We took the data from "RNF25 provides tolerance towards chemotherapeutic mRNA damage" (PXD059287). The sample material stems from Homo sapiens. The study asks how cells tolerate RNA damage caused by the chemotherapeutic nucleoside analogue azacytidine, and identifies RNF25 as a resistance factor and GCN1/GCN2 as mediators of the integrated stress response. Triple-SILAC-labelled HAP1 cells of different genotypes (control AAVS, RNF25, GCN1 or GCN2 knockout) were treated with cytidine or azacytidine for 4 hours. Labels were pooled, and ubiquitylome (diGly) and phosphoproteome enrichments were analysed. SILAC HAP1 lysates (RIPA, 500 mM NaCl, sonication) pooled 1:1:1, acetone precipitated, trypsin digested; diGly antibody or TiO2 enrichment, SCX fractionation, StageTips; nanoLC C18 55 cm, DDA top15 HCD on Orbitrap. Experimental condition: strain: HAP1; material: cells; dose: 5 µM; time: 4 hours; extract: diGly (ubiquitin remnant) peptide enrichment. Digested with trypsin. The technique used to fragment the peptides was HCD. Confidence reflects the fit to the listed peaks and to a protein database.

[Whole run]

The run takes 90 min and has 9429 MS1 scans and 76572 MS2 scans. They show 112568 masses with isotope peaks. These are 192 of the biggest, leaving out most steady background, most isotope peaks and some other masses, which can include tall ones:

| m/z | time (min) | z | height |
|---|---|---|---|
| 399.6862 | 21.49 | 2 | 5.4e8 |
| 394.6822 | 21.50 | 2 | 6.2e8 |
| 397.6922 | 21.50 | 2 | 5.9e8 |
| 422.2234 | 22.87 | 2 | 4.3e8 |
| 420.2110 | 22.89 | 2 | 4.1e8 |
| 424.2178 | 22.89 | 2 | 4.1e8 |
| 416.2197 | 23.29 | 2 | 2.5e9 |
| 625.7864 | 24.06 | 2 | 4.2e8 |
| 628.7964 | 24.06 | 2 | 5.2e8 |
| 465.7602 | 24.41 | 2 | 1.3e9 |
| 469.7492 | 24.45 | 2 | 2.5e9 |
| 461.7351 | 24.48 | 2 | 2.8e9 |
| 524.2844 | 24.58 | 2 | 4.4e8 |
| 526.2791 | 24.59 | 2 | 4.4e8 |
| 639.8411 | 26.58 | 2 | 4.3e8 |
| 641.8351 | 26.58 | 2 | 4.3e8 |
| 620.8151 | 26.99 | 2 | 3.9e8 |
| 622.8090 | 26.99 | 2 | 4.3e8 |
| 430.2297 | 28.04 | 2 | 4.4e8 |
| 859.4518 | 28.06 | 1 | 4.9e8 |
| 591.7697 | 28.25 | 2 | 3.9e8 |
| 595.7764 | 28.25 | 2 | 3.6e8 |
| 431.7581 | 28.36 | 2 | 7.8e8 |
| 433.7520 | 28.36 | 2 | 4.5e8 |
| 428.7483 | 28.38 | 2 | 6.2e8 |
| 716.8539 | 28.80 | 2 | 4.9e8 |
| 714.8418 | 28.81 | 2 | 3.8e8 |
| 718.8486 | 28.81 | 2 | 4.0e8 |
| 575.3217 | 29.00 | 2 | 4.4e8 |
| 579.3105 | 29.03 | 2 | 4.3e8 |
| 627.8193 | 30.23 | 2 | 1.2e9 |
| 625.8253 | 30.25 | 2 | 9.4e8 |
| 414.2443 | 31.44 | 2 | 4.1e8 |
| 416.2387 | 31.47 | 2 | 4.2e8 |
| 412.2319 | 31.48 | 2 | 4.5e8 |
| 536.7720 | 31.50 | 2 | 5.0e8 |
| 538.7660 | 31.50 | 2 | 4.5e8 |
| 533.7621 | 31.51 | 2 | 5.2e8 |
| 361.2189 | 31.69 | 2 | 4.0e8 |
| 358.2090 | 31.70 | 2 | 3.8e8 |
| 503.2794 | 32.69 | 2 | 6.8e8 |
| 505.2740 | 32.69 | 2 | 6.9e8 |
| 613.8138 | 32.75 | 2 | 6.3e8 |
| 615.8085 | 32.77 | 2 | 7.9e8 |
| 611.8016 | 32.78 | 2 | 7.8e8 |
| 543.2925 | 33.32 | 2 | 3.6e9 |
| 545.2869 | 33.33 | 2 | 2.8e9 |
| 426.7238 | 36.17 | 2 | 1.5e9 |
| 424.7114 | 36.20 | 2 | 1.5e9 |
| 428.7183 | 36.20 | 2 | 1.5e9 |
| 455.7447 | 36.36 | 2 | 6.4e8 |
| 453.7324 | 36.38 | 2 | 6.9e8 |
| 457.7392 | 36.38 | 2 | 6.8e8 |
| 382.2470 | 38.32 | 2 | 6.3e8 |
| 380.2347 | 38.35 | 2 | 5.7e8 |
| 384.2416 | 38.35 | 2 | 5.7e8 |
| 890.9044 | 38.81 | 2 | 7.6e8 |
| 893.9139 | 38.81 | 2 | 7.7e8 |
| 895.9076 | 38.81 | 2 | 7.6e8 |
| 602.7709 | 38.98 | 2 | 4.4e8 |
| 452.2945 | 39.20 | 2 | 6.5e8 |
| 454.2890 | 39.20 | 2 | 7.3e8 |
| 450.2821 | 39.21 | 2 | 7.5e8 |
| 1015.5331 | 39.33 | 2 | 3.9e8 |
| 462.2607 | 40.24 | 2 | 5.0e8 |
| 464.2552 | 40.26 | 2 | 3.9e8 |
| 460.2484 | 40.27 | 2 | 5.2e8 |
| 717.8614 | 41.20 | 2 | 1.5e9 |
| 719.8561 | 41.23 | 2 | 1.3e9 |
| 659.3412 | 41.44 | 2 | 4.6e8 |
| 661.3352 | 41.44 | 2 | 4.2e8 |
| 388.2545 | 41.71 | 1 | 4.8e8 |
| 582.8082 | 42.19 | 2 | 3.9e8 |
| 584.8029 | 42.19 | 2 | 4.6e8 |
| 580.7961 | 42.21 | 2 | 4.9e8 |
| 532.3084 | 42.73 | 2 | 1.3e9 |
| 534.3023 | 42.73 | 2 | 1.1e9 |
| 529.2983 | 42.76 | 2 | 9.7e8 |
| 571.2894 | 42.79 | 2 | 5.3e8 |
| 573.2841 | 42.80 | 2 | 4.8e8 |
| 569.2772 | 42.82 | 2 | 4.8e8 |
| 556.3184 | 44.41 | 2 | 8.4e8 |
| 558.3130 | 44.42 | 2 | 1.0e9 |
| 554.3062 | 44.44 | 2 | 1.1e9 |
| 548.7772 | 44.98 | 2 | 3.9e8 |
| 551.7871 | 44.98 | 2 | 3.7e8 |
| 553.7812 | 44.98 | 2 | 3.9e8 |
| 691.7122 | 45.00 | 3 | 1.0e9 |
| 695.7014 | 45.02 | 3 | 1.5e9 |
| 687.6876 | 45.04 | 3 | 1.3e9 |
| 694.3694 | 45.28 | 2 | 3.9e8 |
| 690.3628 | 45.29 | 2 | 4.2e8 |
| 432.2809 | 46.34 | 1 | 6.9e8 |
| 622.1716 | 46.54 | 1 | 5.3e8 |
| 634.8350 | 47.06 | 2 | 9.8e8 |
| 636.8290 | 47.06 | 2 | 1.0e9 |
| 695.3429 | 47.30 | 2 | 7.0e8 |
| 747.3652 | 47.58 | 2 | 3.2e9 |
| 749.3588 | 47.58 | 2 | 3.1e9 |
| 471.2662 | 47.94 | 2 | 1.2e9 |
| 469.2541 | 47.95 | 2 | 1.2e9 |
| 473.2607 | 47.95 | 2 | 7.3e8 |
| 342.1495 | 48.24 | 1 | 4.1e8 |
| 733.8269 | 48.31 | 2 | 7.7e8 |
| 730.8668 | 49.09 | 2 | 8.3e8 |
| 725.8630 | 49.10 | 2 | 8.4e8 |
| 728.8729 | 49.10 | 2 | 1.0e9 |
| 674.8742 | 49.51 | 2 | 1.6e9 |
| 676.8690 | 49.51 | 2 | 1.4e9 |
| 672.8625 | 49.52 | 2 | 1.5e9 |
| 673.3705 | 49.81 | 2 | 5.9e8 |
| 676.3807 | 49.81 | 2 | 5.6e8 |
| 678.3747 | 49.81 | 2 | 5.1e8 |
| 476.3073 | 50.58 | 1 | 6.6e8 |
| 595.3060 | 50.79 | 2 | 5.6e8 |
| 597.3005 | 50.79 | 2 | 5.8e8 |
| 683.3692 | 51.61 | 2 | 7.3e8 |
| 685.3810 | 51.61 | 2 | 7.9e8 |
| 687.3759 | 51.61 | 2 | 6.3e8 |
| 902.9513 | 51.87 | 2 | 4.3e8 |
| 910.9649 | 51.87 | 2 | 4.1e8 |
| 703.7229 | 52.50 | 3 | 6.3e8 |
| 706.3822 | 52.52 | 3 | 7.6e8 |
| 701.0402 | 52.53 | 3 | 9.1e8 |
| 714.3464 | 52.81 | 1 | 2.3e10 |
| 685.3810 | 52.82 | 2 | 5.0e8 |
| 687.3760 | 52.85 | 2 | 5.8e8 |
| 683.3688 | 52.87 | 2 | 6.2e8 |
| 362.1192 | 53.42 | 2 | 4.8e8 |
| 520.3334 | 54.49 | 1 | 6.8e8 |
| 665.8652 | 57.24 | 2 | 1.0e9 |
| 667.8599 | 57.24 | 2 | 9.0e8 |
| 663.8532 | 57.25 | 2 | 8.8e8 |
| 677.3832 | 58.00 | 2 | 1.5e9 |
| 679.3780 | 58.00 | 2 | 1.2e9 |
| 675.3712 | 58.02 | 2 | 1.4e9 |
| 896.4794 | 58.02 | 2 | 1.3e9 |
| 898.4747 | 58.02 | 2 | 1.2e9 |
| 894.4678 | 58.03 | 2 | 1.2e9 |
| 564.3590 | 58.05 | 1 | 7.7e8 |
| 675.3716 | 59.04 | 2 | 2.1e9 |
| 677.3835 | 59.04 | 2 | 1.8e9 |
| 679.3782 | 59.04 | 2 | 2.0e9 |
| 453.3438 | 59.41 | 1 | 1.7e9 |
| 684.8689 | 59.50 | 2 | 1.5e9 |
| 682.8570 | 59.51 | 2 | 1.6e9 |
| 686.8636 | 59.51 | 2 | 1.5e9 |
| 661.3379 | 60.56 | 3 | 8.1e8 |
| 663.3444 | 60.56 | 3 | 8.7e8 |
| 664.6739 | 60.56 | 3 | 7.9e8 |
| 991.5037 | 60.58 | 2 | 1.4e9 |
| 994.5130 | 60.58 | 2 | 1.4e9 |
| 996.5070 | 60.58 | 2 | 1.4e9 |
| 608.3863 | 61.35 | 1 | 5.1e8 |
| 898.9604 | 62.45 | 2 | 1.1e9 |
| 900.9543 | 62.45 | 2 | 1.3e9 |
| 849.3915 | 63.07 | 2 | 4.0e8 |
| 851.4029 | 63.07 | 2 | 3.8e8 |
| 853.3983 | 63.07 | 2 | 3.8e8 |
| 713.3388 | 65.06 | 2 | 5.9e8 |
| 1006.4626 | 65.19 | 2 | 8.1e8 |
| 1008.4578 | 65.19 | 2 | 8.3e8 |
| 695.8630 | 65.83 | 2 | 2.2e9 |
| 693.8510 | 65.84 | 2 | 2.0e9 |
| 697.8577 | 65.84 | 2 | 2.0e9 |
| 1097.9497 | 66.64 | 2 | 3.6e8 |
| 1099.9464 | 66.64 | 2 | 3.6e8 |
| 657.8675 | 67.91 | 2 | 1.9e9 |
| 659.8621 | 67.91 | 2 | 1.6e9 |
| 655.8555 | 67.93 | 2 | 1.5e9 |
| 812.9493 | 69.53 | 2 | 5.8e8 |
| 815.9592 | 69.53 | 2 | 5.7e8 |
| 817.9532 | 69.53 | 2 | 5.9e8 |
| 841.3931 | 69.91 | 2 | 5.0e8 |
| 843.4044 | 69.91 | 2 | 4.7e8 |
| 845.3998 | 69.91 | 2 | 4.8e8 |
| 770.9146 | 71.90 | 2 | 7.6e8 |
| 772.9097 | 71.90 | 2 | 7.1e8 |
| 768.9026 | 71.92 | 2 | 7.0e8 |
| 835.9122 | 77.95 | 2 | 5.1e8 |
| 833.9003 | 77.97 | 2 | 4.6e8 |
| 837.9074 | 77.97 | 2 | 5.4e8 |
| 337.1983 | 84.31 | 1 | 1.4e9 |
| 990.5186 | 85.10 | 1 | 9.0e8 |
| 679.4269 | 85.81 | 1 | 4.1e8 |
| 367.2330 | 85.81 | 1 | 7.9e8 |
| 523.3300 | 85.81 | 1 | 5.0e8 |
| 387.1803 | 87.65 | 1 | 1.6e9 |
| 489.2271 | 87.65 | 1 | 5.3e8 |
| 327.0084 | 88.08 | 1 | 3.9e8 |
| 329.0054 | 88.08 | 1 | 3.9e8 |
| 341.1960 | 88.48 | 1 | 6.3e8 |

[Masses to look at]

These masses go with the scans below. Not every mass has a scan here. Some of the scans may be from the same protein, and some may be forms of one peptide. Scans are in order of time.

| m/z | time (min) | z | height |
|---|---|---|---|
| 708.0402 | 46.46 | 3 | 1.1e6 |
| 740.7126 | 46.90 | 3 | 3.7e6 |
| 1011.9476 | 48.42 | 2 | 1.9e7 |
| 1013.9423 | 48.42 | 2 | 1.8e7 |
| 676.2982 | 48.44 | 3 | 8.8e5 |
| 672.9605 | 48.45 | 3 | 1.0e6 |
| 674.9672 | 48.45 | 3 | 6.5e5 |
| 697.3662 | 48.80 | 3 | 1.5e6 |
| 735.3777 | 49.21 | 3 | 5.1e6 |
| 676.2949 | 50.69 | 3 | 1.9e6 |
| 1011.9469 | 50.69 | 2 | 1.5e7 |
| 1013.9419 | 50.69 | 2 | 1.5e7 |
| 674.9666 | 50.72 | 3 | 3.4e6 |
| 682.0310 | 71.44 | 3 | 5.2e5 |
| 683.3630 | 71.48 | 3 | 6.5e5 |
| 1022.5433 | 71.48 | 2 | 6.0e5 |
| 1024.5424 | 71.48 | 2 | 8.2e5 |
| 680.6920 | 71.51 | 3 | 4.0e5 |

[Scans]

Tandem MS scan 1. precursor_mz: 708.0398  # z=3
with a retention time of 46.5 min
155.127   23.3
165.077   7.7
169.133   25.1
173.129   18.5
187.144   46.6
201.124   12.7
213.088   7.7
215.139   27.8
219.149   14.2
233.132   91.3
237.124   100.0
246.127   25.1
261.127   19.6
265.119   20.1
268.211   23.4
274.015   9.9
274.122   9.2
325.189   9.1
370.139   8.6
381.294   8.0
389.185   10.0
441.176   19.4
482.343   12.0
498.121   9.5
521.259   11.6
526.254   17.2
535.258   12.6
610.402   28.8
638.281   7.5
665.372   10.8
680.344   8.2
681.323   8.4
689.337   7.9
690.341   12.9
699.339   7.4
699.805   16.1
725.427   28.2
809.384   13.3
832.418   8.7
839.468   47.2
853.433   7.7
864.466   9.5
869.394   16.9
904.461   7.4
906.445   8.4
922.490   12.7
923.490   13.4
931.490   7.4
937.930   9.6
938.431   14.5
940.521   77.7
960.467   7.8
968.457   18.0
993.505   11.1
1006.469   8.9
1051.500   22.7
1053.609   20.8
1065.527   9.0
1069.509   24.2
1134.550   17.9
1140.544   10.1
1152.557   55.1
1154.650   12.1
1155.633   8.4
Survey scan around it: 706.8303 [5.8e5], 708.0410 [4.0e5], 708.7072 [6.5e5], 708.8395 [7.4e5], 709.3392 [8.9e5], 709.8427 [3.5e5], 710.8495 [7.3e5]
ID: M[Oxidation]IQDGK[Label:13C(6)15N(2)]GDVTITNDGATILK[Label:13C(6)15N(2)]
How sure: 99%
Source protein: T-complex protein 1 subunit delta (CCT4, P50991)
What each peak is: y(1)+ +K[Label:13C(6)15N(2)] at 155.127, y(2)+ +L at 268.211, y(3)+ +I at 381.294, y(4)+ +T at 482.343, y(6)+ +GA at 610.402, y(7)+ +D at 725.427, y(8)+ +N at 839.468, y(9)+ +T at 940.521, y(10)+ +I at 1053.609, y(11)+ +T at 1154.650, y(18)++ at 931.490, b(2)+ +M[Oxidation]I at 261.127, b(3)+ +Q at 389.185, b(8)+ at 869.394, b(9)+ +V at 968.457, b(10)+ +T at 1069.509, b(10)++ at 535.258, b(13)++ +ITN at 699.339, y(9)-NH3+ at 923.490, y(18)-H2O++ at 922.490, b(3)-CH4SO+ at 325.189, b(9)-CH4SO+ at 904.461, b(10)-H2O+ at 1051.500, b(10)-H2O++ at 526.254, b(13)-H2O++ at 690.341, a(2)+ at 233.132, internal-VT-CO at 173.129, internal-TI-CO at 187.144, internal-VT at 201.124, internal-TI at 215.139

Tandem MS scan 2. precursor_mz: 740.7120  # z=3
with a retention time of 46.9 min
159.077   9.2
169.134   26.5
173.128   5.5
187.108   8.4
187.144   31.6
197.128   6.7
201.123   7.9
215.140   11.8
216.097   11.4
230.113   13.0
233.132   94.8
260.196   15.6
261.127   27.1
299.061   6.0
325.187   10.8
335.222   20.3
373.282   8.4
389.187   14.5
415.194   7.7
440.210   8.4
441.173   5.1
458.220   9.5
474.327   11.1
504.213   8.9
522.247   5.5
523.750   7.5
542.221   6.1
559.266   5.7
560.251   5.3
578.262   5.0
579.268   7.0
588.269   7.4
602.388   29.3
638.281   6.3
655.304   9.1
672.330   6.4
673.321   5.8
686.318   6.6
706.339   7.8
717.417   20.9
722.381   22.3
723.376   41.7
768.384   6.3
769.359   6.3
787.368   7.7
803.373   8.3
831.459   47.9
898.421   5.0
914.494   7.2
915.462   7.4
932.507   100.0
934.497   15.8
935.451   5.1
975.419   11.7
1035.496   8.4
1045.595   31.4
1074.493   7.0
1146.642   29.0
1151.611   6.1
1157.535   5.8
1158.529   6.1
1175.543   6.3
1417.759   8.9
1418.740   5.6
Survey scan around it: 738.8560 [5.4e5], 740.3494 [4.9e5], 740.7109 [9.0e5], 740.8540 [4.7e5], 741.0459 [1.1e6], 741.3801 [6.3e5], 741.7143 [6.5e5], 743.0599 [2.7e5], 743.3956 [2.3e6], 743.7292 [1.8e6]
ID: M[Oxidation]IQDGK[GG]GDVTITNDGATILK
How sure: 99%
Source protein: T-complex protein 1 subunit delta (CCT4, P50991)
What each peak is: y(2)+ +LK at 260.196, y(3)+ +I at 373.282, y(3)++ at 187.144, y(4)+ +T at 474.327, y(6)+ +GA at 602.388, y(7)+ +D at 717.417, y(8)+ +N at 831.459, y(9)+ +T at 932.507, y(10)+ +I at 1045.595, y(11)+ +T at 1146.642, y(14)+ +GDV at 1417.759, b(2)+ +M[Oxidation]I at 261.127, b(3)+ +Q at 389.187, b(4)+ +D at 504.213, b(6)+ +GK[GG] at 803.373, b(8)+ +GD at 975.419, b(9)+ +V at 1074.493, b(10)+ +T at 1175.543, b(10)++ at 588.269, y(9)-H2O+ at 914.494, b(2)-CH4SO+ at 197.128, b(3)-CH4SO+ at 325.187, b(10)-H2O+ at 1157.535, b(10)-H2O++ at 579.268, a(2)+ at 233.132, internal-VT-CO at 173.128, internal-VT at 201.123, internal-TI at 215.140, internal-TN at 216.097, internal-GAT at 230.113, internal-DGK[GG] at 415.194, b(10)-H2O+ M+1 at 1158.529

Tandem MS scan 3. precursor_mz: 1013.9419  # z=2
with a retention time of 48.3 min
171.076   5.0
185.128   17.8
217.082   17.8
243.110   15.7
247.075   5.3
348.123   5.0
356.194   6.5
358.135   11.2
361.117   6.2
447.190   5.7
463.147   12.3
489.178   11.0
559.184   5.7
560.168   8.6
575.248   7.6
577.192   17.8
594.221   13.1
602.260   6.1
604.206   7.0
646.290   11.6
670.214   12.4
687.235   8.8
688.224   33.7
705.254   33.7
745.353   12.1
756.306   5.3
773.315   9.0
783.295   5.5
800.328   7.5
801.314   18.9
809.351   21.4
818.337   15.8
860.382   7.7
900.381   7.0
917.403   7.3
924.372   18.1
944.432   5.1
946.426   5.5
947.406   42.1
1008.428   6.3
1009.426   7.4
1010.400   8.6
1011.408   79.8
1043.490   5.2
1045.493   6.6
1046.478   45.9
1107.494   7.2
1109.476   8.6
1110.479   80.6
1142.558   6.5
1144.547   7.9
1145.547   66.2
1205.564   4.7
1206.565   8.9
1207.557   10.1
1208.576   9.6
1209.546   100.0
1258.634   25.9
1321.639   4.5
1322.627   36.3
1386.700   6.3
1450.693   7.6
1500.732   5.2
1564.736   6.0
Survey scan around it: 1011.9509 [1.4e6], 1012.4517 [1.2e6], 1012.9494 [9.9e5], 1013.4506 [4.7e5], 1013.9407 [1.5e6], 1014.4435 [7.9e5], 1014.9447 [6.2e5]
ID: TDMDNQIVVSDYAQM[Oxidation]DR[Label:13C(6)15N(4)]
How sure: 99%
Source protein: T-complex protein 1 subunit delta (CCT4, P50991)
What each peak is: y(1)+ +R[Label:13C(6)15N(4)] at 185.128, y(3)+ +M[Oxidation]D at 447.190, y(4)+ +Q at 575.248, y(5)+ +A at 646.290, y(6)+ +Y at 809.351, y(7)+ +D at 924.372, y(8)+ +S at 1011.408, y(9)+ +V at 1110.479, y(10)+ +V at 1209.546, y(11)+ +I at 1322.627, y(12)+ +Q at 1450.693, y(13)+ +N at 1564.736, b(2)+ +TD at 217.082, b(3)+ +M at 348.123, b(4)+ +D at 463.147, b(5)+ +N at 577.192, b(6)+ +Q at 705.254, b(7)+ +I at 818.337, b(8)+ +V at 917.403, y(6)-CH4SO+ at 745.353, y(7)-CH4SO+ at 860.382, y(8)-CH4SO+ at 947.406, y(9)-CH4SO+ at 1046.478, y(10)-CH4SO+ at 1145.547, y(11)-CH4SO+ at 1258.634, y(13)-CH4SO+ at 1500.732, b(5)-H2O+ at 559.184, b(5)-NH3+ at 560.168, b(6)-H2O+ at 687.235, b(6)-NH3+ at 688.224, b(7)-H2O+ at 800.328, b(7)-NH3+ at 801.314, b(8)-NH3+ at 900.381, internal-NQ at 243.110, internal-DM at 247.075, internal-NQI at 356.194, internal-DNQ at 358.135, internal-MDN at 361.117, internal-MDNQ at 489.178

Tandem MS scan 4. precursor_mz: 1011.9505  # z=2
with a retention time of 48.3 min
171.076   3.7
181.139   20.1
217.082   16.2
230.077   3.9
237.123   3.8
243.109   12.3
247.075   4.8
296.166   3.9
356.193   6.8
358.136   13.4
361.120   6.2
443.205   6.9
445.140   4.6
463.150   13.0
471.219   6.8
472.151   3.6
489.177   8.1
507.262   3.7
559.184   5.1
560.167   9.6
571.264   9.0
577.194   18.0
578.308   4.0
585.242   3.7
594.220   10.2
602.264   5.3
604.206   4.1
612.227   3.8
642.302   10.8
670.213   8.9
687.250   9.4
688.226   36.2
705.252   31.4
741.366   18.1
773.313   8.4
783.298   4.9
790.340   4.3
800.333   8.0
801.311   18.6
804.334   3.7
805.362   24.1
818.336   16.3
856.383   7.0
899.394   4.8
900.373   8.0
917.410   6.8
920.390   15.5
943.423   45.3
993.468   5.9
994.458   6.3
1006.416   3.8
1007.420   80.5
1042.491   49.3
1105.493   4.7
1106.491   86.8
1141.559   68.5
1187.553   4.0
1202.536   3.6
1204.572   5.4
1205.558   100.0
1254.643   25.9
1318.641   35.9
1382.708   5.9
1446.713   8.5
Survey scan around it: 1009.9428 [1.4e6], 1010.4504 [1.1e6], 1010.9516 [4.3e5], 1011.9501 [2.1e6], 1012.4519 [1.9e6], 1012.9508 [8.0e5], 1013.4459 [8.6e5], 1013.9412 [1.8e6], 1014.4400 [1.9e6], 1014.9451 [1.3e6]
Against scan 3, this peptide measures about 3.98 Da lighter. The peaks in common include that scan's b(2)+, b(4)+, b(5)+, b(6)+, b(7)+ and b(8)+. Moved by the same mass: scan 3's y(1)+ to 181.139, y(3)+ to 443.205, y(4)+ to 571.264, y(5)+ to 642.302, y(6)+ to 805.362.
ID: TDMDNQIVVSDYAQM[Oxidation]DR[Label:13C(6)]
How sure: 99%
Source protein: T-complex protein 1 subunit delta (CCT4, P50991)
What each peak is: y(1)+ +R[Label:13C(6)] at 181.139, y(2)+ +D at 296.166, y(3)+ +M[Oxidation] at 443.205, y(4)+ +Q at 571.264, y(5)+ +A at 642.302, y(6)+ +Y at 805.362, y(7)+ +D at 920.390, y(8)+ +S at 1007.420, y(9)+ +V at 1106.491, y(10)+ +V at 1205.558, y(11)+ +I at 1318.641, y(12)+ +Q at 1446.713, b(2)+ +TD at 217.082, b(4)+ +MD at 463.150, b(5)+ +N at 577.194, b(6)+ +Q at 705.252, b(7)+ +I at 818.336, b(8)+ +V at 917.410, y(4)-CH4SO+ at 507.262, y(6)-CH4SO+ at 741.366, y(8)-CH4SO+ at 943.423, y(9)-CH4SO+ at 1042.491, y(10)-CH4SO+ at 1141.559, y(10)-H2O+ at 1187.553, y(11)-CH4SO+ at 1254.643, y(12)-CH4SO+ at 1382.708, b(4)-H2O+ at 445.140, b(5)-H2O+ at 559.184, b(5)-NH3+ at 560.167, b(6)-NH3+ at 688.226, b(7)-H2O+ at 800.333, b(7)-NH3+ at 801.311, b(8)-H2O+ at 899.394, b(8)-NH3+ at 900.373, a(7)+ at 790.340, internal-DN at 230.077, internal-NQ at 243.109, internal-DM at 247.075, internal-NQI at 356.193, internal-DNQ at 358.136, internal-MDN at 361.120, internal-DNQI at 471.219, internal-MDNQ at 489.177

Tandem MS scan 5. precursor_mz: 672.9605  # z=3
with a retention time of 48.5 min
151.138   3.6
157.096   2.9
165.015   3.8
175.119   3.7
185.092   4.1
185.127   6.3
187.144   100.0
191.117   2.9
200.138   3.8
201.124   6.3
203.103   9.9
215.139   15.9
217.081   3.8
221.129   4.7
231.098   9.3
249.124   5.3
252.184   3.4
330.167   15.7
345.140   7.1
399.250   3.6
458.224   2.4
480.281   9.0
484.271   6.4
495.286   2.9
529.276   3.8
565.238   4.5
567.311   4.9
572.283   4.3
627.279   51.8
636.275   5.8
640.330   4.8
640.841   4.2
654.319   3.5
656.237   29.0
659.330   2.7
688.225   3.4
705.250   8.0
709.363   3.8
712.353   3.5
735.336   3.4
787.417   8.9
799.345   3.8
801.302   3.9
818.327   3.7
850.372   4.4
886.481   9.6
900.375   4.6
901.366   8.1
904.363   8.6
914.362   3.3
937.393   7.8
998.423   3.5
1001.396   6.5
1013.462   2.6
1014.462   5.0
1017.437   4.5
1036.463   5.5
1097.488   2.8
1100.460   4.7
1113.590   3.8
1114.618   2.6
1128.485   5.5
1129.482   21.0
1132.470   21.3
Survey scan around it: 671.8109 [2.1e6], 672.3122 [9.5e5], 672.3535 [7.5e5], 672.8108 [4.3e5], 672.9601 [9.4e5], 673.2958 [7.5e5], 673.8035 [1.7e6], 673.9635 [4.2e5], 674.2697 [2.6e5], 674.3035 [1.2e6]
Compared with scan 4, the neutral mass is about 6.03 Da lighter. Recurring here: scan 4's b(2)+, b(6)+ and b(7)+. Moved by the same mass: that scan's y(1)+ to 175.119, y(4)+ to 565.238, y(5)+ to 636.275, y(6)+ to 799.345, y(7)+ to 914.362.
ID: TDMDNQIVVSDYAQM[Oxidation]DR
How sure: 90%
Source protein: T-complex protein 1 subunit delta (CCT4, P50991)
What each peak is: y(1)+ +R at 175.119, y(4)+ +QM[Oxidation]D at 565.238, y(5)+ +A at 636.275, y(6)+ +Y at 799.345, y(7)+ +D at 914.362, y(8)+ +S at 1001.396, y(9)+ +V at 1100.460, b(2)+ +TD at 217.081, b(6)+ at 705.250, b(7)+ +I at 818.327, y(6)-CH4SO+ at 735.336, y(7)-CH4SO+ at 850.372, y(8)-CH4SO+ at 937.393, y(9)-CH4SO+ at 1036.463, b(6)-NH3+ at 688.225, b(7)-NH3+ at 801.302, b(8)-NH3+ at 900.375

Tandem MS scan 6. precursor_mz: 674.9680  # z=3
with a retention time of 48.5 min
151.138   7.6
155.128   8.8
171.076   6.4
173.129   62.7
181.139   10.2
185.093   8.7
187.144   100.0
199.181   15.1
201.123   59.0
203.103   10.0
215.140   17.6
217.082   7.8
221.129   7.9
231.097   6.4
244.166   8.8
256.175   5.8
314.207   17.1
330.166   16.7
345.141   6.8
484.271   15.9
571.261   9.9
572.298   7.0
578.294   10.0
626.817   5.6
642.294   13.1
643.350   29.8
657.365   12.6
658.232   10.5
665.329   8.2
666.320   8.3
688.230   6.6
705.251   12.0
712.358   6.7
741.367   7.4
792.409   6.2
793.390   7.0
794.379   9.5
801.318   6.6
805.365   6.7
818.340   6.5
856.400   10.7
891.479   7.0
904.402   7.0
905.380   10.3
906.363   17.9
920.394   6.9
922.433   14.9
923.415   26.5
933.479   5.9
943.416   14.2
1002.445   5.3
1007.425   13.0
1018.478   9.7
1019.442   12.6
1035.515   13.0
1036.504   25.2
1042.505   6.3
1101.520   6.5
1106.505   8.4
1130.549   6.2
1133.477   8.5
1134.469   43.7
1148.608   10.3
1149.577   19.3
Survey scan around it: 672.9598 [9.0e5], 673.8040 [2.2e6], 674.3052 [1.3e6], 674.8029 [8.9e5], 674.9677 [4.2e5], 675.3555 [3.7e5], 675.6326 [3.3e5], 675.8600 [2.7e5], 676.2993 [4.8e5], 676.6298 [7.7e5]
Same neutral mass as scan 4, at another charge and at about the same time. Recurring here: scan 4's b(7)+, y(1)+, y(4)+, y(5)+, y(6)+, y(7)+, y(8)+ and y(9)+.
ID: TDMDNQIVVSDYAQM[Oxidation]DR[Label:13C(6)]
How sure: 90%
Source protein: T-complex protein 1 subunit delta (CCT4, P50991)
What each peak is: y(1)+ +R[Label:13C(6)] at 181.139, y(4)+ +QM[Oxidation]D at 571.261, y(5)+ +A at 642.294, y(6)+ +Y at 805.365, y(7)+ +D at 920.394, y(8)+ +S at 1007.425, y(9)+ +V at 1106.505, b(2)+ +TD at 217.082, b(6)+ at 705.251, b(7)+ +I at 818.340, y(6)-CH4SO+ at 741.367, b(6)-NH3+ at 688.230, b(7)-NH3+ at 801.318

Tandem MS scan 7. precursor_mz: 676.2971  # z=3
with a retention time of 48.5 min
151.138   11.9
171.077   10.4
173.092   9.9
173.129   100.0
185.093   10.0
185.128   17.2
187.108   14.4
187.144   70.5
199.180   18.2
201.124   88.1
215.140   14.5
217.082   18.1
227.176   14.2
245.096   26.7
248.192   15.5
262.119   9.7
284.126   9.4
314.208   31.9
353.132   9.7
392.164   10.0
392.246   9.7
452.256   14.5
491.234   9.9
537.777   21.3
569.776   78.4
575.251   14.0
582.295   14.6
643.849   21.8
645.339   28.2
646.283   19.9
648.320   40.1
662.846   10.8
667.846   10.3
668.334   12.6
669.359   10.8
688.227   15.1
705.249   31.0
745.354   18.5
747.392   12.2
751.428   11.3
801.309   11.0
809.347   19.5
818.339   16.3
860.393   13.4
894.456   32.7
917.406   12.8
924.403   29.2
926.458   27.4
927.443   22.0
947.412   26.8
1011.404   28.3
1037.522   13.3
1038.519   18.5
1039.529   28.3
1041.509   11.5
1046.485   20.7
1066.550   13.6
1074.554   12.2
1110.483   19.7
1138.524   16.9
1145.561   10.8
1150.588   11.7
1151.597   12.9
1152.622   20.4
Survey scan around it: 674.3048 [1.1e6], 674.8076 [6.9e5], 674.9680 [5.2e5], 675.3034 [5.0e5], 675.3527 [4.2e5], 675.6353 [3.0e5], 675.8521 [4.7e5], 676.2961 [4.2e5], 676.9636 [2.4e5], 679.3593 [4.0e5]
Same neutral mass as scan 3, in a different charge state and at about the same time. Recurring here: scan 3's b(7)+, b(8)+, y(1)+, y(4)+, y(5)+, y(6)+, y(8)+ and y(9)+.
ID: TDMDNQIVVSDYAQM[Oxidation]DR[Label:13C(6)15N(4)]
How sure: 99%
Source protein: T-complex protein 1 subunit delta (CCT4, P50991)
What each peak is: y(1)+ +R[Label:13C(6)15N(4)] at 185.128, y(4)+ +QM[Oxidation]D at 575.251, y(5)+ +A at 646.283, y(6)+ +Y at 809.347, y(8)+ +SD at 1011.404, y(9)+ +V at 1110.483, b(2)+ +TD at 217.082, b(6)+ at 705.249, b(7)+ +I at 818.339, b(8)+ +V at 917.406, y(6)-CH4SO+ at 745.354, y(8)-CH4SO+ at 947.412, y(9)-CH4SO+ at 1046.485, b(6)-NH3+ at 688.227, b(7)-NH3+ at 801.309

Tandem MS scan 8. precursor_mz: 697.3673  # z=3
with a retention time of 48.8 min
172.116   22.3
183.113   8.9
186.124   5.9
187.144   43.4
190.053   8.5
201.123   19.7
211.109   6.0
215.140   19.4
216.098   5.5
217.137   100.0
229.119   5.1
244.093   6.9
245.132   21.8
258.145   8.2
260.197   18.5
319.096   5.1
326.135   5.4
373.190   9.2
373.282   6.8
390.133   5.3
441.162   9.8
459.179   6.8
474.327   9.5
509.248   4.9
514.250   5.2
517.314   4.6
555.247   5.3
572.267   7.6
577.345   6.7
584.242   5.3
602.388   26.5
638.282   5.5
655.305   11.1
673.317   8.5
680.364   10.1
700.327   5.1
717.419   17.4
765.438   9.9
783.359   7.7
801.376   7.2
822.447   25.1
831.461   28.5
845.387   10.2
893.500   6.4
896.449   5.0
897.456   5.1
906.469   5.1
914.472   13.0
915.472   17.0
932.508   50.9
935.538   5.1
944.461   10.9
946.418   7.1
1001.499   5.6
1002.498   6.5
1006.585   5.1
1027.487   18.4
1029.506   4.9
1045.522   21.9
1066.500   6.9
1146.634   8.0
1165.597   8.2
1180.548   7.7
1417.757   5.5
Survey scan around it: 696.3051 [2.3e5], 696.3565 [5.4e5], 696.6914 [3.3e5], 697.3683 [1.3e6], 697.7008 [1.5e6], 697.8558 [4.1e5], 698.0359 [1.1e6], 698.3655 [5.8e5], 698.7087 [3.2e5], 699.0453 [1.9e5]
Against scan 2, the neutral mass is about 130.03 Da lighter. The peaks in common include that scan's y(3)++, y(4)+, y(6)+, y(7)+, y(8)+, y(9)+, y(11)+ and y(14)+. Moved by the same mass: that scan's b(8)+ to 845.387, b(9)+ to 944.461.
ID: MIQDGKGDVTITNDGATILK
How sure: 99%
Source protein: T-complex protein 1 subunit delta (CCT4, P50991)
What each peak is: y(2)+ +LK at 260.197, y(3)+ +I at 373.282, y(3)++ at 187.144, y(4)+ +T at 474.327, y(6)+ +GA at 602.388, y(7)+ +D at 717.419, y(8)+ +N at 831.461, y(9)+ +T at 932.508, y(11)+ +TI at 1146.634, y(14)+ +GDV at 1417.757, b(2)+ +MI at 245.132, b(3)+ +Q at 373.190, b(8)+ at 845.387, b(9)+ +V at 944.461, y(9)-NH3+ at 915.472, y(18)-H2O++ at 914.472, b(10)-H2O+ at 1027.487, b(10)-H2O++ at 514.250, a(2)+ at 217.137, internal-VT-H2O at 183.113, internal-GK at 186.124, internal-VT at 201.123, internal-TI at 215.140, internal-TN at 216.098, internal-QD at 244.093

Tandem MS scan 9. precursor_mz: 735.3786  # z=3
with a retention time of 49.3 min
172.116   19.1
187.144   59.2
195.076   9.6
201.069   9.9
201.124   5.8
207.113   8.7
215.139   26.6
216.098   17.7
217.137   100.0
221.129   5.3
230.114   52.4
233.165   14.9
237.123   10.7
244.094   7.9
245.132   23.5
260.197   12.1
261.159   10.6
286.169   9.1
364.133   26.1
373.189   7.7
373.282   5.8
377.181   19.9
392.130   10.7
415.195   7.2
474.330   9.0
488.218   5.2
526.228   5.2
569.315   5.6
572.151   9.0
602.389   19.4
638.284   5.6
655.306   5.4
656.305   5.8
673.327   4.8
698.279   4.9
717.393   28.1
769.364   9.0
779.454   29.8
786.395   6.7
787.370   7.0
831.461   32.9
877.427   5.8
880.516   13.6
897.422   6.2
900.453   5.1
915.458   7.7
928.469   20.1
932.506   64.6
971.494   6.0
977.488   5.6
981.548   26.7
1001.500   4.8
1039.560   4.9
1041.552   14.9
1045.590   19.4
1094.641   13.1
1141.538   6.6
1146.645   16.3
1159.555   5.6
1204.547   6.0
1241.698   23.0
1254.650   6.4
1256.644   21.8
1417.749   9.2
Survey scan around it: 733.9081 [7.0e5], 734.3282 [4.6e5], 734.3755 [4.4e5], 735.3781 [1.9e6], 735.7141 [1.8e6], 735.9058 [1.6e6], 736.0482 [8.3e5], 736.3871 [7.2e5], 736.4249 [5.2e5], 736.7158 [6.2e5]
Relative to scan 2, the neutral mass is about 16.00 Da lighter. Shared peaks include scan 2's y(3)++, y(4)+, y(6)+, y(8)+, y(9)+, y(10)+, y(11)+ and y(14)+. Shifted by that mass: scan 2's b(2)+ to 245.132, b(3)+ to 373.189, b(4)+ to 488.218, b(6)+ to 787.370, b(10)+ to 1159.555.
ID: MIQDGK[GG]GDVTITNDGATILK
How sure: 99%
Source protein: T-complex protein 1 subunit delta (CCT4, P50991)
What each peak is: y(2)+ +LK at 260.197, y(3)+ +I at 373.282, y(3)++ at 187.144, y(4)+ +T at 474.330, y(6)+ +GA at 602.389, y(8)+ +ND at 831.461, y(9)+ +T at 932.506, y(10)+ +I at 1045.590, y(11)+ +T at 1146.645, y(14)+ +GDV at 1417.749, b(2)+ +MI at 245.132, b(3)+ +Q at 373.189, b(4)+ +D at 488.218, b(6)+ +GK[GG] at 787.370, b(10)+ at 1159.555, y(18)-H2O++ at 971.494, b(6)-H2O+ at 769.364, b(10)-H2O+ at 1141.538, a(2)+ at 217.137, internal-VT at 201.124, internal-TI at 215.139, internal-TN at 216.098, internal-GAT at 230.114, internal-QD at 244.094, internal-DGK[GG] at 415.195

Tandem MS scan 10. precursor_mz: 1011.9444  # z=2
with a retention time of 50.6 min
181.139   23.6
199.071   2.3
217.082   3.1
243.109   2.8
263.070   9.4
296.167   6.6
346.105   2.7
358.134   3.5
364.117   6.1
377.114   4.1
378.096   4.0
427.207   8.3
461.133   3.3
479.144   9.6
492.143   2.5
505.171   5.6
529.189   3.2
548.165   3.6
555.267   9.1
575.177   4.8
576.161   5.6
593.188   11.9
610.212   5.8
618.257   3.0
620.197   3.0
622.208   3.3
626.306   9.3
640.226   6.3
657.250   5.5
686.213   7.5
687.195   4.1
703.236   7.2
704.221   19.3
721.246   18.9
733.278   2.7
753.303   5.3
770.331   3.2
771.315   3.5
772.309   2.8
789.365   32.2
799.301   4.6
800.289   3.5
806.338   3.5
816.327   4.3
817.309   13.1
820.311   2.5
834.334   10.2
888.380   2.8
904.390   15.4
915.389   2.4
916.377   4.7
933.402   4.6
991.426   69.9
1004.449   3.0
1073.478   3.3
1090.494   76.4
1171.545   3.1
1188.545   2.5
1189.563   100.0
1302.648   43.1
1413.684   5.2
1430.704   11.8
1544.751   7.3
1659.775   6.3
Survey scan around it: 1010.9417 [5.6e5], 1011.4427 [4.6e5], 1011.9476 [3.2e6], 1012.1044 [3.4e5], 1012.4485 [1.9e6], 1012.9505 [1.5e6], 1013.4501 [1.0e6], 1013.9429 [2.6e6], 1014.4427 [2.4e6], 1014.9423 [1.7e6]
Same precursor as scan 4, but 2 min later. A modification may sit on another residue here, which would move the fragments between the two sites. Shared peaks include that scan's b(2)+, y(1)+ and y(2)+.
ID: TDM[Oxidation]DNQIVVSDYAQMDR[Label:13C(6)]
How sure: 99%
Source protein: T-complex protein 1 subunit delta (CCT4, P50991)
What each peak is: y(1)+ +R[Label:13C(6)] at 181.139, y(2)+ +D at 296.167, y(3)+ +M at 427.207, y(4)+ +Q at 555.267, y(5)+ +A at 626.306, y(6)+ +Y at 789.365, y(7)+ +D at 904.390, y(8)+ +S at 991.426, y(9)+ +V at 1090.494, y(10)+ +V at 1189.563, y(11)+ +I at 1302.648, y(12)+ +Q at 1430.704, y(13)+ +N at 1544.751, y(14)+ +D at 1659.775, b(2)+ +TD at 217.082, b(3)+ +M[Oxidation] at 364.117, b(4)+ +D at 479.144, b(5)+ +N at 593.188, b(6)+ +Q at 721.246, b(7)+ +I at 834.334, b(8)+ +V at 933.402, y(10)-H2O+ at 1171.545, y(12)-NH3+ at 1413.684, b(2)-H2O+ at 199.071, b(3)-H2O+ at 346.105, b(4)-H2O+ at 461.133, b(5)-CH4SO+ at 529.189, b(5)-H2O+ at 575.177, b(5)-NH3+ at 576.161, b(6)-CH4SO+ at 657.250, b(6)-H2O+ at 703.236, b(6)-NH3+ at 704.221, b(7)-CH4SO+ at 770.331, b(7)-H2O+ at 816.327, b(7)-NH3+ at 817.309, b(8)-H2O+ at 915.389, b(8)-NH3+ at 916.377, a(7)+ at 806.338, internal-NQ at 243.109, internal-DM[Oxidation] at 263.070, internal-DNQ at 358.134, internal-M[Oxidation]DN at 377.114, internal-DM[Oxidation]D at 378.096, internal-DM[Oxidation]DN at 492.143, internal-M[Oxidation]DNQ at 505.171

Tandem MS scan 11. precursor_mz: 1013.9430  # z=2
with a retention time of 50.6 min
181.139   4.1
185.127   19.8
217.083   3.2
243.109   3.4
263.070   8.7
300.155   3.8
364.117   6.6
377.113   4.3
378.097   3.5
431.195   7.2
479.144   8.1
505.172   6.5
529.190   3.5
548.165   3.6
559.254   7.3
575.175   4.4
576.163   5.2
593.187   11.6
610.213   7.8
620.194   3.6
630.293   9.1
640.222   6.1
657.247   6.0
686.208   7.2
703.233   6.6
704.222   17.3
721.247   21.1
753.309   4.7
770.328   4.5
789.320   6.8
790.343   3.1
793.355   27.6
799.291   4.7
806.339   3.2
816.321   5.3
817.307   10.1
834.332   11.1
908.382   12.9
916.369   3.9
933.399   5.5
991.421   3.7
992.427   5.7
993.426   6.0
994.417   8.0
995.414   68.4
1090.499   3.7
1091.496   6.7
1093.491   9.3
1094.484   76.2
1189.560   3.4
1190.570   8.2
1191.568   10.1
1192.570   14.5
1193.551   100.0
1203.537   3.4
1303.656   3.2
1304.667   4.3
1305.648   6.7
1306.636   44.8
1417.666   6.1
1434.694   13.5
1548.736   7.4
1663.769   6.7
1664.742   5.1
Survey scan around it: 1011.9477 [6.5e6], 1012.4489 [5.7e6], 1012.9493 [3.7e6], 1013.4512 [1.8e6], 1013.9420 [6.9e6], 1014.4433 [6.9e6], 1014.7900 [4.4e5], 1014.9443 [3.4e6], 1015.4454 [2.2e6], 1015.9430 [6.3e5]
Against scan 4, this peptide measures about 3.98 Da heavier. Recurring here: scan 4's b(2)+. Moved by the same mass: scan 4's y(1)+ to 185.127, y(2)+ to 300.155.
ID: TDM[Oxidation]DNQIVVSDYAQMDR[Label:13C(6)15N(4)]
How sure: 99%
Source protein: T-complex protein 1 subunit delta (CCT4, P50991)
What each peak is: y(1)+ +R[Label:13C(6)15N(4)] at 185.127, y(2)+ +D at 300.155, y(3)+ +M at 431.195, y(4)+ +Q at 559.254, y(5)+ +A at 630.293, y(6)+ +Y at 793.355, y(7)+ +D at 908.382, y(8)+ +S at 995.414, y(9)+ +V at 1094.484, y(10)+ +V at 1193.551, y(11)+ +I at 1306.636, y(12)+ +Q at 1434.694, y(13)+ +N at 1548.736, y(14)+ +D at 1663.769, b(2)+ +TD at 217.083, b(3)+ +M[Oxidation] at 364.117, b(4)+ +D at 479.144, b(5)+ +N at 593.187, b(6)+ +Q at 721.247, b(7)+ +I at 834.332, b(8)+ +V at 933.399, y(12)-NH3+ at 1417.666, b(5)-CH4SO+ at 529.190, b(5)-H2O+ at 575.175, b(5)-NH3+ at 576.163, b(6)-CH4SO+ at 657.247, b(6)-H2O+ at 703.233, b(6)-NH3+ at 704.222, b(7)-CH4SO+ at 770.328, b(7)-H2O+ at 816.321, b(7)-NH3+ at 817.307, b(8)-NH3+ at 916.369, a(7)+ at 806.339, internal-NQ at 243.109, internal-DM[Oxidation] at 263.070, internal-M[Oxidation]DN at 377.113, internal-DM[Oxidation]D at 378.097, internal-M[Oxidation]DNQ at 505.172

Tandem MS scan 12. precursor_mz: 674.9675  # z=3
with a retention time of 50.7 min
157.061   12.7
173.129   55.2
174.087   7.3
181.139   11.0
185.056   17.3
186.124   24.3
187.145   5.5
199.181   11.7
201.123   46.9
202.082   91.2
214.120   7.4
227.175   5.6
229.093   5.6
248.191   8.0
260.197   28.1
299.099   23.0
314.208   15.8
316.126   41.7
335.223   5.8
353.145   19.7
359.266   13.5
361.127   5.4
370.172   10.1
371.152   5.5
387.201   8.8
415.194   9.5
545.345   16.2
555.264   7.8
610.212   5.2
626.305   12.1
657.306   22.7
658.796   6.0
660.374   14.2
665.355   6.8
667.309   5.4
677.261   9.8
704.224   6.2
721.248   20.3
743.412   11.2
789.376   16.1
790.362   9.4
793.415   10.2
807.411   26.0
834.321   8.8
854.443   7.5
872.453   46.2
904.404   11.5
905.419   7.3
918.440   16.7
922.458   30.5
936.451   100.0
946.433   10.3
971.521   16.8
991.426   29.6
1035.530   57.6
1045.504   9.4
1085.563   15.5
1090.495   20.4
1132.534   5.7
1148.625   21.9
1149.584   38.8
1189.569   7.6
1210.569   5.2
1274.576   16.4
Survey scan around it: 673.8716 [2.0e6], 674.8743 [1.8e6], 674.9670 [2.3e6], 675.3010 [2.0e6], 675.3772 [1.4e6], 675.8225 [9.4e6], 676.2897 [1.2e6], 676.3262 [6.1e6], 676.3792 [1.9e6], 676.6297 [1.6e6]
Same neutral mass as scan 10, at another charge and at about the same time. The peaks in common include that scan's y(1)+, y(4)+, y(5)+, y(6)+, y(7)+, y(8)+, y(9)+ and y(10)+.
ID: TDM[Oxidation]DNQIVVSDYAQMDR[Label:13C(6)]
How sure: 90%
Source protein: T-complex protein 1 subunit delta (CCT4, P50991)
What each peak is: y(1)+ +R[Label:13C(6)] at 181.139, y(4)+ +QMD at 555.264, y(5)+ +A at 626.305, y(6)+ +Y at 789.376, y(7)+ +D at 904.404, y(8)+ +S at 991.426, y(9)+ +V at 1090.495, y(10)+ +V at 1189.569, b(6)+ at 721.248, b(7)+ +I at 834.321, b(6)-NH3+ at 704.224

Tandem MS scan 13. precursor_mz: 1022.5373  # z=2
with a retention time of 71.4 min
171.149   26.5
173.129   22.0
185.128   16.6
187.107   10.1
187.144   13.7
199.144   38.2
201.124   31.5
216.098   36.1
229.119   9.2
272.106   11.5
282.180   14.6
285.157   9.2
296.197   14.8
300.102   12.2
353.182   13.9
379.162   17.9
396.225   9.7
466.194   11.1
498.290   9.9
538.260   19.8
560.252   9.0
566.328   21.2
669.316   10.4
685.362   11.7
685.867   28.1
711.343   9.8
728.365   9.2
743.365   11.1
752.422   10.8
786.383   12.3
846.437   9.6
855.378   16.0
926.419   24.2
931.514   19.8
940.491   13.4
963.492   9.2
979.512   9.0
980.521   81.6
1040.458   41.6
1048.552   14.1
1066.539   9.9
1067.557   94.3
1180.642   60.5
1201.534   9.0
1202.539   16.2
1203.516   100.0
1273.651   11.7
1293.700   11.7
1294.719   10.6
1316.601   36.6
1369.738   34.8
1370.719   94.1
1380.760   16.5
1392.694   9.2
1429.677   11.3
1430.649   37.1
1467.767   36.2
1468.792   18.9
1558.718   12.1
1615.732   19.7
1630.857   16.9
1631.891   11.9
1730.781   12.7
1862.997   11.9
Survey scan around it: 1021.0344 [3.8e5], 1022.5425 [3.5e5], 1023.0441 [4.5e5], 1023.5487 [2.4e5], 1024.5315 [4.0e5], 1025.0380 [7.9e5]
ID: VVSQYSSLLSPMSVNAVMK[Label:2H(4)]
How sure: 99%
Source protein: T-complex protein 1 subunit delta (CCT4, P50991)
What each peak is: y(2)+ +MK[Label:2H(4)] at 282.180, y(5)+ +NAV at 566.328, y(7)+ +SV at 752.422, y(9)+ +PM at 980.521, y(10)+ +S at 1067.557, y(11)+ +L at 1180.642, y(13)+ +SL at 1380.760, y(14)+ +S at 1467.767, y(15)+ +Y at 1630.857, b(2)+ +VV at 199.144, y(9)-NH3+ at 963.492, b(4)-H2O+ at 396.225, b(8)-H2O+ at 846.437, a(2)+ at 171.149, internal-VNA at 285.157, internal-SQY at 379.162, internal-SQYS at 466.194

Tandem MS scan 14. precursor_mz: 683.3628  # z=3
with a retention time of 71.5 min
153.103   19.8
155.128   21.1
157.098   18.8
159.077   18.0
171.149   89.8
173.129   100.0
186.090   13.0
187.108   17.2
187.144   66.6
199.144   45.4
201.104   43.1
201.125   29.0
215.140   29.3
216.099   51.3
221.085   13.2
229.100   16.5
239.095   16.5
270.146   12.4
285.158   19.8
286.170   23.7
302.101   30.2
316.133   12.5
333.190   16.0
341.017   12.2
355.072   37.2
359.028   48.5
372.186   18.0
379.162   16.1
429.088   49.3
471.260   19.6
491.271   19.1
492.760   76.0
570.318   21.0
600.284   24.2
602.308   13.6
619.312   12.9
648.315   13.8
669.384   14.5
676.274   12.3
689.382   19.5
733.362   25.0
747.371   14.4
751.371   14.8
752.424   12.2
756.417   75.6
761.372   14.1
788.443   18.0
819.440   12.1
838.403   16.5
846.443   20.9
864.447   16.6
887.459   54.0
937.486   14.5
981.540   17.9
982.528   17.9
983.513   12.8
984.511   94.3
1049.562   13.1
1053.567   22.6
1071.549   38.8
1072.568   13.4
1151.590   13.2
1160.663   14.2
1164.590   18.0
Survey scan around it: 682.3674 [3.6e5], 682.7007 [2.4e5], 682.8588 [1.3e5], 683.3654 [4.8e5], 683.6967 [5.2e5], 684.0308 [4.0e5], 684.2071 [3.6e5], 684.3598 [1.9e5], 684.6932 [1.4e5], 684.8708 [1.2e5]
Compared with scan 13, this peptide measures about 4.01 Da heavier. Recurring here: scan 13's b(2)+. Shifted by that mass: scan 13's y(7)+ to 756.417, y(9)+ to 984.511, y(10)+ to 1071.549.
ID: VVSQYSSLLSPMSVNAVMK[Label:13C(6)15N(2)]
How sure: 99%
Source protein: T-complex protein 1 subunit delta (CCT4, P50991)
What each peak is: y(1)+ +K[Label:13C(6)15N(2)] at 155.128, y(2)+ +M at 286.170, y(5)+ +NAV at 570.318, y(6)+ +V at 669.384, y(7)+ +S at 756.417, y(8)+ +M at 887.459, y(9)+ +P at 984.511, y(9)++ at 492.760, y(10)+ +S at 1071.549, b(2)+ +VV at 199.144, b(7)+ at 751.371, b(8)+ +L at 864.447, b(7)-H2O+ at 733.362, b(8)-H2O+ at 846.443, a(2)+ at 171.149, internal-VNA at 285.158, internal-SPM at 316.133, internal-SVNA at 372.186, internal-SQY at 379.162, internal-PMSVNA at 600.284

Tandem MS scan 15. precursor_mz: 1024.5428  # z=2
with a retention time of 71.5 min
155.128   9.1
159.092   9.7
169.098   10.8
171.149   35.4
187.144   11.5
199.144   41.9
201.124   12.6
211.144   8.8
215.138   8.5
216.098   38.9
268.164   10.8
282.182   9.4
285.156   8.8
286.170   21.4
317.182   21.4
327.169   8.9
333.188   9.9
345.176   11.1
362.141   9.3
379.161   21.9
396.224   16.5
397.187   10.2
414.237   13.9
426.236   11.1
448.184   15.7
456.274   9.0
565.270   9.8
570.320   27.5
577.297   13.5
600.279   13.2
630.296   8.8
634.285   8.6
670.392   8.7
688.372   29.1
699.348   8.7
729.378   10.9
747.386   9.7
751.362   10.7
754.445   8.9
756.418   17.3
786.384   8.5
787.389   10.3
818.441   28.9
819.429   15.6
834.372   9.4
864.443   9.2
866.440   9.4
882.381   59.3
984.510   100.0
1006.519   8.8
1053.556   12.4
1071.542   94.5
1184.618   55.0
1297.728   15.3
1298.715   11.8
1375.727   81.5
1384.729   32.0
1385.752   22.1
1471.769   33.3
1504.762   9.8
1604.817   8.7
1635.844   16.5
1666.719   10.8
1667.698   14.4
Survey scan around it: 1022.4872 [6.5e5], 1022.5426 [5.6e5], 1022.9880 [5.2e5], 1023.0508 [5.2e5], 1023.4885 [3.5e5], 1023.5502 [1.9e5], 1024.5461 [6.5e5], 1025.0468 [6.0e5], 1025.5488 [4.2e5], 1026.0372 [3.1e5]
The same neutral mass as scan 14, in a different charge state and at about the same time. The peaks in common include scan 14's b(7)+, b(8)+, y(1)+, y(2)+, y(5)+, y(7)+, y(9)+ and y(10)+.
ID: VVSQYSSLLSPMSVNAVMK[Label:13C(6)15N(2)]
How sure: 99%
Source protein: T-complex protein 1 subunit delta (CCT4, P50991)
What each peak is: y(1)+ +K[Label:13C(6)15N(2)] at 155.128, y(2)+ +M at 286.170, y(4)+ +AV at 456.274, y(5)+ +N at 570.320, y(7)+ +SV at 756.418, y(9)+ +PM at 984.510, y(10)+ +S at 1071.542, y(11)+ +L at 1184.618, y(12)+ +L at 1297.728, y(13)+ +S at 1384.729, y(14)+ +S at 1471.769, b(2)+ +VV at 199.144, b(4)+ +SQ at 414.237, b(5)+ +Y at 577.297, b(7)+ +SS at 751.362, b(8)+ +L at 864.443, b(3)-H2O+ at 268.164, b(4)-H2O+ at 396.224, a(2)+ at 171.149, internal-SL at 201.124, internal-SQ at 216.098, internal-VNA at 285.156, internal-SQY at 379.161, internal-PMSVNA at 600.279

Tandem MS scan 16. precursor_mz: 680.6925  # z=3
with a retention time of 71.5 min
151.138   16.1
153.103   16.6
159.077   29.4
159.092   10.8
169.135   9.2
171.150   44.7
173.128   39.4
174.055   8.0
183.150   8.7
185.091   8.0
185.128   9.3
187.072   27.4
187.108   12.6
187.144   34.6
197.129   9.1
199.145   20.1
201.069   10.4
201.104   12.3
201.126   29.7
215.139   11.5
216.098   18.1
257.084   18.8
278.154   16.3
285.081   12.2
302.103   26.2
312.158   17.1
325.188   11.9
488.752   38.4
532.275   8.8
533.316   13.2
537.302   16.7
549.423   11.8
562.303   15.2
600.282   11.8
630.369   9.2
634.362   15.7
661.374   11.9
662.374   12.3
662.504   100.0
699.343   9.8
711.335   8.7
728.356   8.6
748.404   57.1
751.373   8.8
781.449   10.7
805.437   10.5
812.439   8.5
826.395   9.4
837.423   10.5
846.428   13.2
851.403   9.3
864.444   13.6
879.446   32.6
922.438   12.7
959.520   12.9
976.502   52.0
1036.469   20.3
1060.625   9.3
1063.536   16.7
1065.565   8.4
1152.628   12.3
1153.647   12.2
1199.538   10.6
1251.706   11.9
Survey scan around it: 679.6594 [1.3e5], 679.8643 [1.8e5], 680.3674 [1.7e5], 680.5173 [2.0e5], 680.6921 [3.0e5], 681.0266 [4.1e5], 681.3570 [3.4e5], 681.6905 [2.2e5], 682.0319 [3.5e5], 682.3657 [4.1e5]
Compared with scan 13, this peptide measures about 4.00 Da lighter. Recurring here: that scan's b(2)+. Moved by the same mass: that scan's y(7)+ to 748.404, y(9)+ to 976.502, y(10)+ to 1063.536.
ID: VVSQYSSLLSPMSVNAVMK
How sure: 99%
Source protein: T-complex protein 1 subunit delta (CCT4, P50991)
What each peak is: y(2)+ +MK at 278.154, y(5)+ +NAV at 562.303, y(6)+ +V at 661.374, y(7)+ +S at 748.404, y(8)+ +M at 879.446, y(9)+ +P at 976.502, y(9)++ at 488.752, y(10)+ +S at 1063.536, y(10)++ at 532.275, b(2)+ +VV at 199.145, b(7)+ at 751.373, b(8)+ +L at 864.444, b(8)-H2O+ at 846.428, b(9)-H2O+ at 959.520, a(2)+ at 171.150, internal-PMSVNA at 600.282

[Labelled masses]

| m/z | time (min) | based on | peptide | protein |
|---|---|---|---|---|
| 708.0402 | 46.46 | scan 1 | M[Oxidation]IQDGK[Label:13C(6)15N(2)]GDVTITNDGATILK[Label:13C(6)15N(2)] | CCT4 |
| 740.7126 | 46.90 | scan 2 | M[Oxidation]IQDGK[GG]GDVTITNDGATILK | CCT4 |
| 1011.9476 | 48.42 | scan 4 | TDMDNQIVVSDYAQM[Oxidation]DR[Label:13C(6)] | CCT4 |
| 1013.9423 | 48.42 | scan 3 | TDMDNQIVVSDYAQM[Oxidation]DR[Label:13C(6)15N(4)] | CCT4 |
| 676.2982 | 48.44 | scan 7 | TDMDNQIVVSDYAQM[Oxidation]DR[Label:13C(6)15N(4)] | CCT4 |
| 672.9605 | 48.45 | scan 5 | TDMDNQIVVSDYAQM[Oxidation]DR | CCT4 |
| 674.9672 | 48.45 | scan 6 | TDMDNQIVVSDYAQM[Oxidation]DR[Label:13C(6)] | CCT4 |
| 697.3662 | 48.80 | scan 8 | MIQDGKGDVTITNDGATILK | CCT4 |
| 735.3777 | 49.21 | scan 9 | MIQDGK[GG]GDVTITNDGATILK | CCT4 |
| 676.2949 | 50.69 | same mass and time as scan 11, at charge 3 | TDM[Oxidation]DNQIVVSDYAQMDR[Label:13C(6)15N(4)] | CCT4 |
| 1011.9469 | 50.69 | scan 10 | TDM[Oxidation]DNQIVVSDYAQMDR[Label:13C(6)] | CCT4 |
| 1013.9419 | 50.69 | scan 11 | TDM[Oxidation]DNQIVVSDYAQMDR[Label:13C(6)15N(4)] | CCT4 |
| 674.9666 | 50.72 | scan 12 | TDM[Oxidation]DNQIVVSDYAQMDR[Label:13C(6)] | CCT4 |
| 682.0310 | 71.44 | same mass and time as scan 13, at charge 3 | VVSQYSSLLSPMSVNAVMK[Label:2H(4)] | CCT4 |
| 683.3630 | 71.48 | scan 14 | VVSQYSSLLSPMSVNAVMK[Label:13C(6)15N(2)] | CCT4 |
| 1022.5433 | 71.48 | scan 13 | VVSQYSSLLSPMSVNAVMK[Label:2H(4)] | CCT4 |
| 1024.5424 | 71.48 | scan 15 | VVSQYSSLLSPMSVNAVMK[Label:13C(6)15N(2)] | CCT4 |
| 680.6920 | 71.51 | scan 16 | VVSQYSSLLSPMSVNAVMK | CCT4 |

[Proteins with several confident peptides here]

- Scans 1, 2, 3, 4, 5, 6, 7, 8, 9, 10, 11, 12, 13, 14, 15 and 16: 3 peptides of T-complex protein 1 subunit delta (CCT4, P50991). These scans cover residues 60-79, 175-193 and 258-274 of its 539 residues.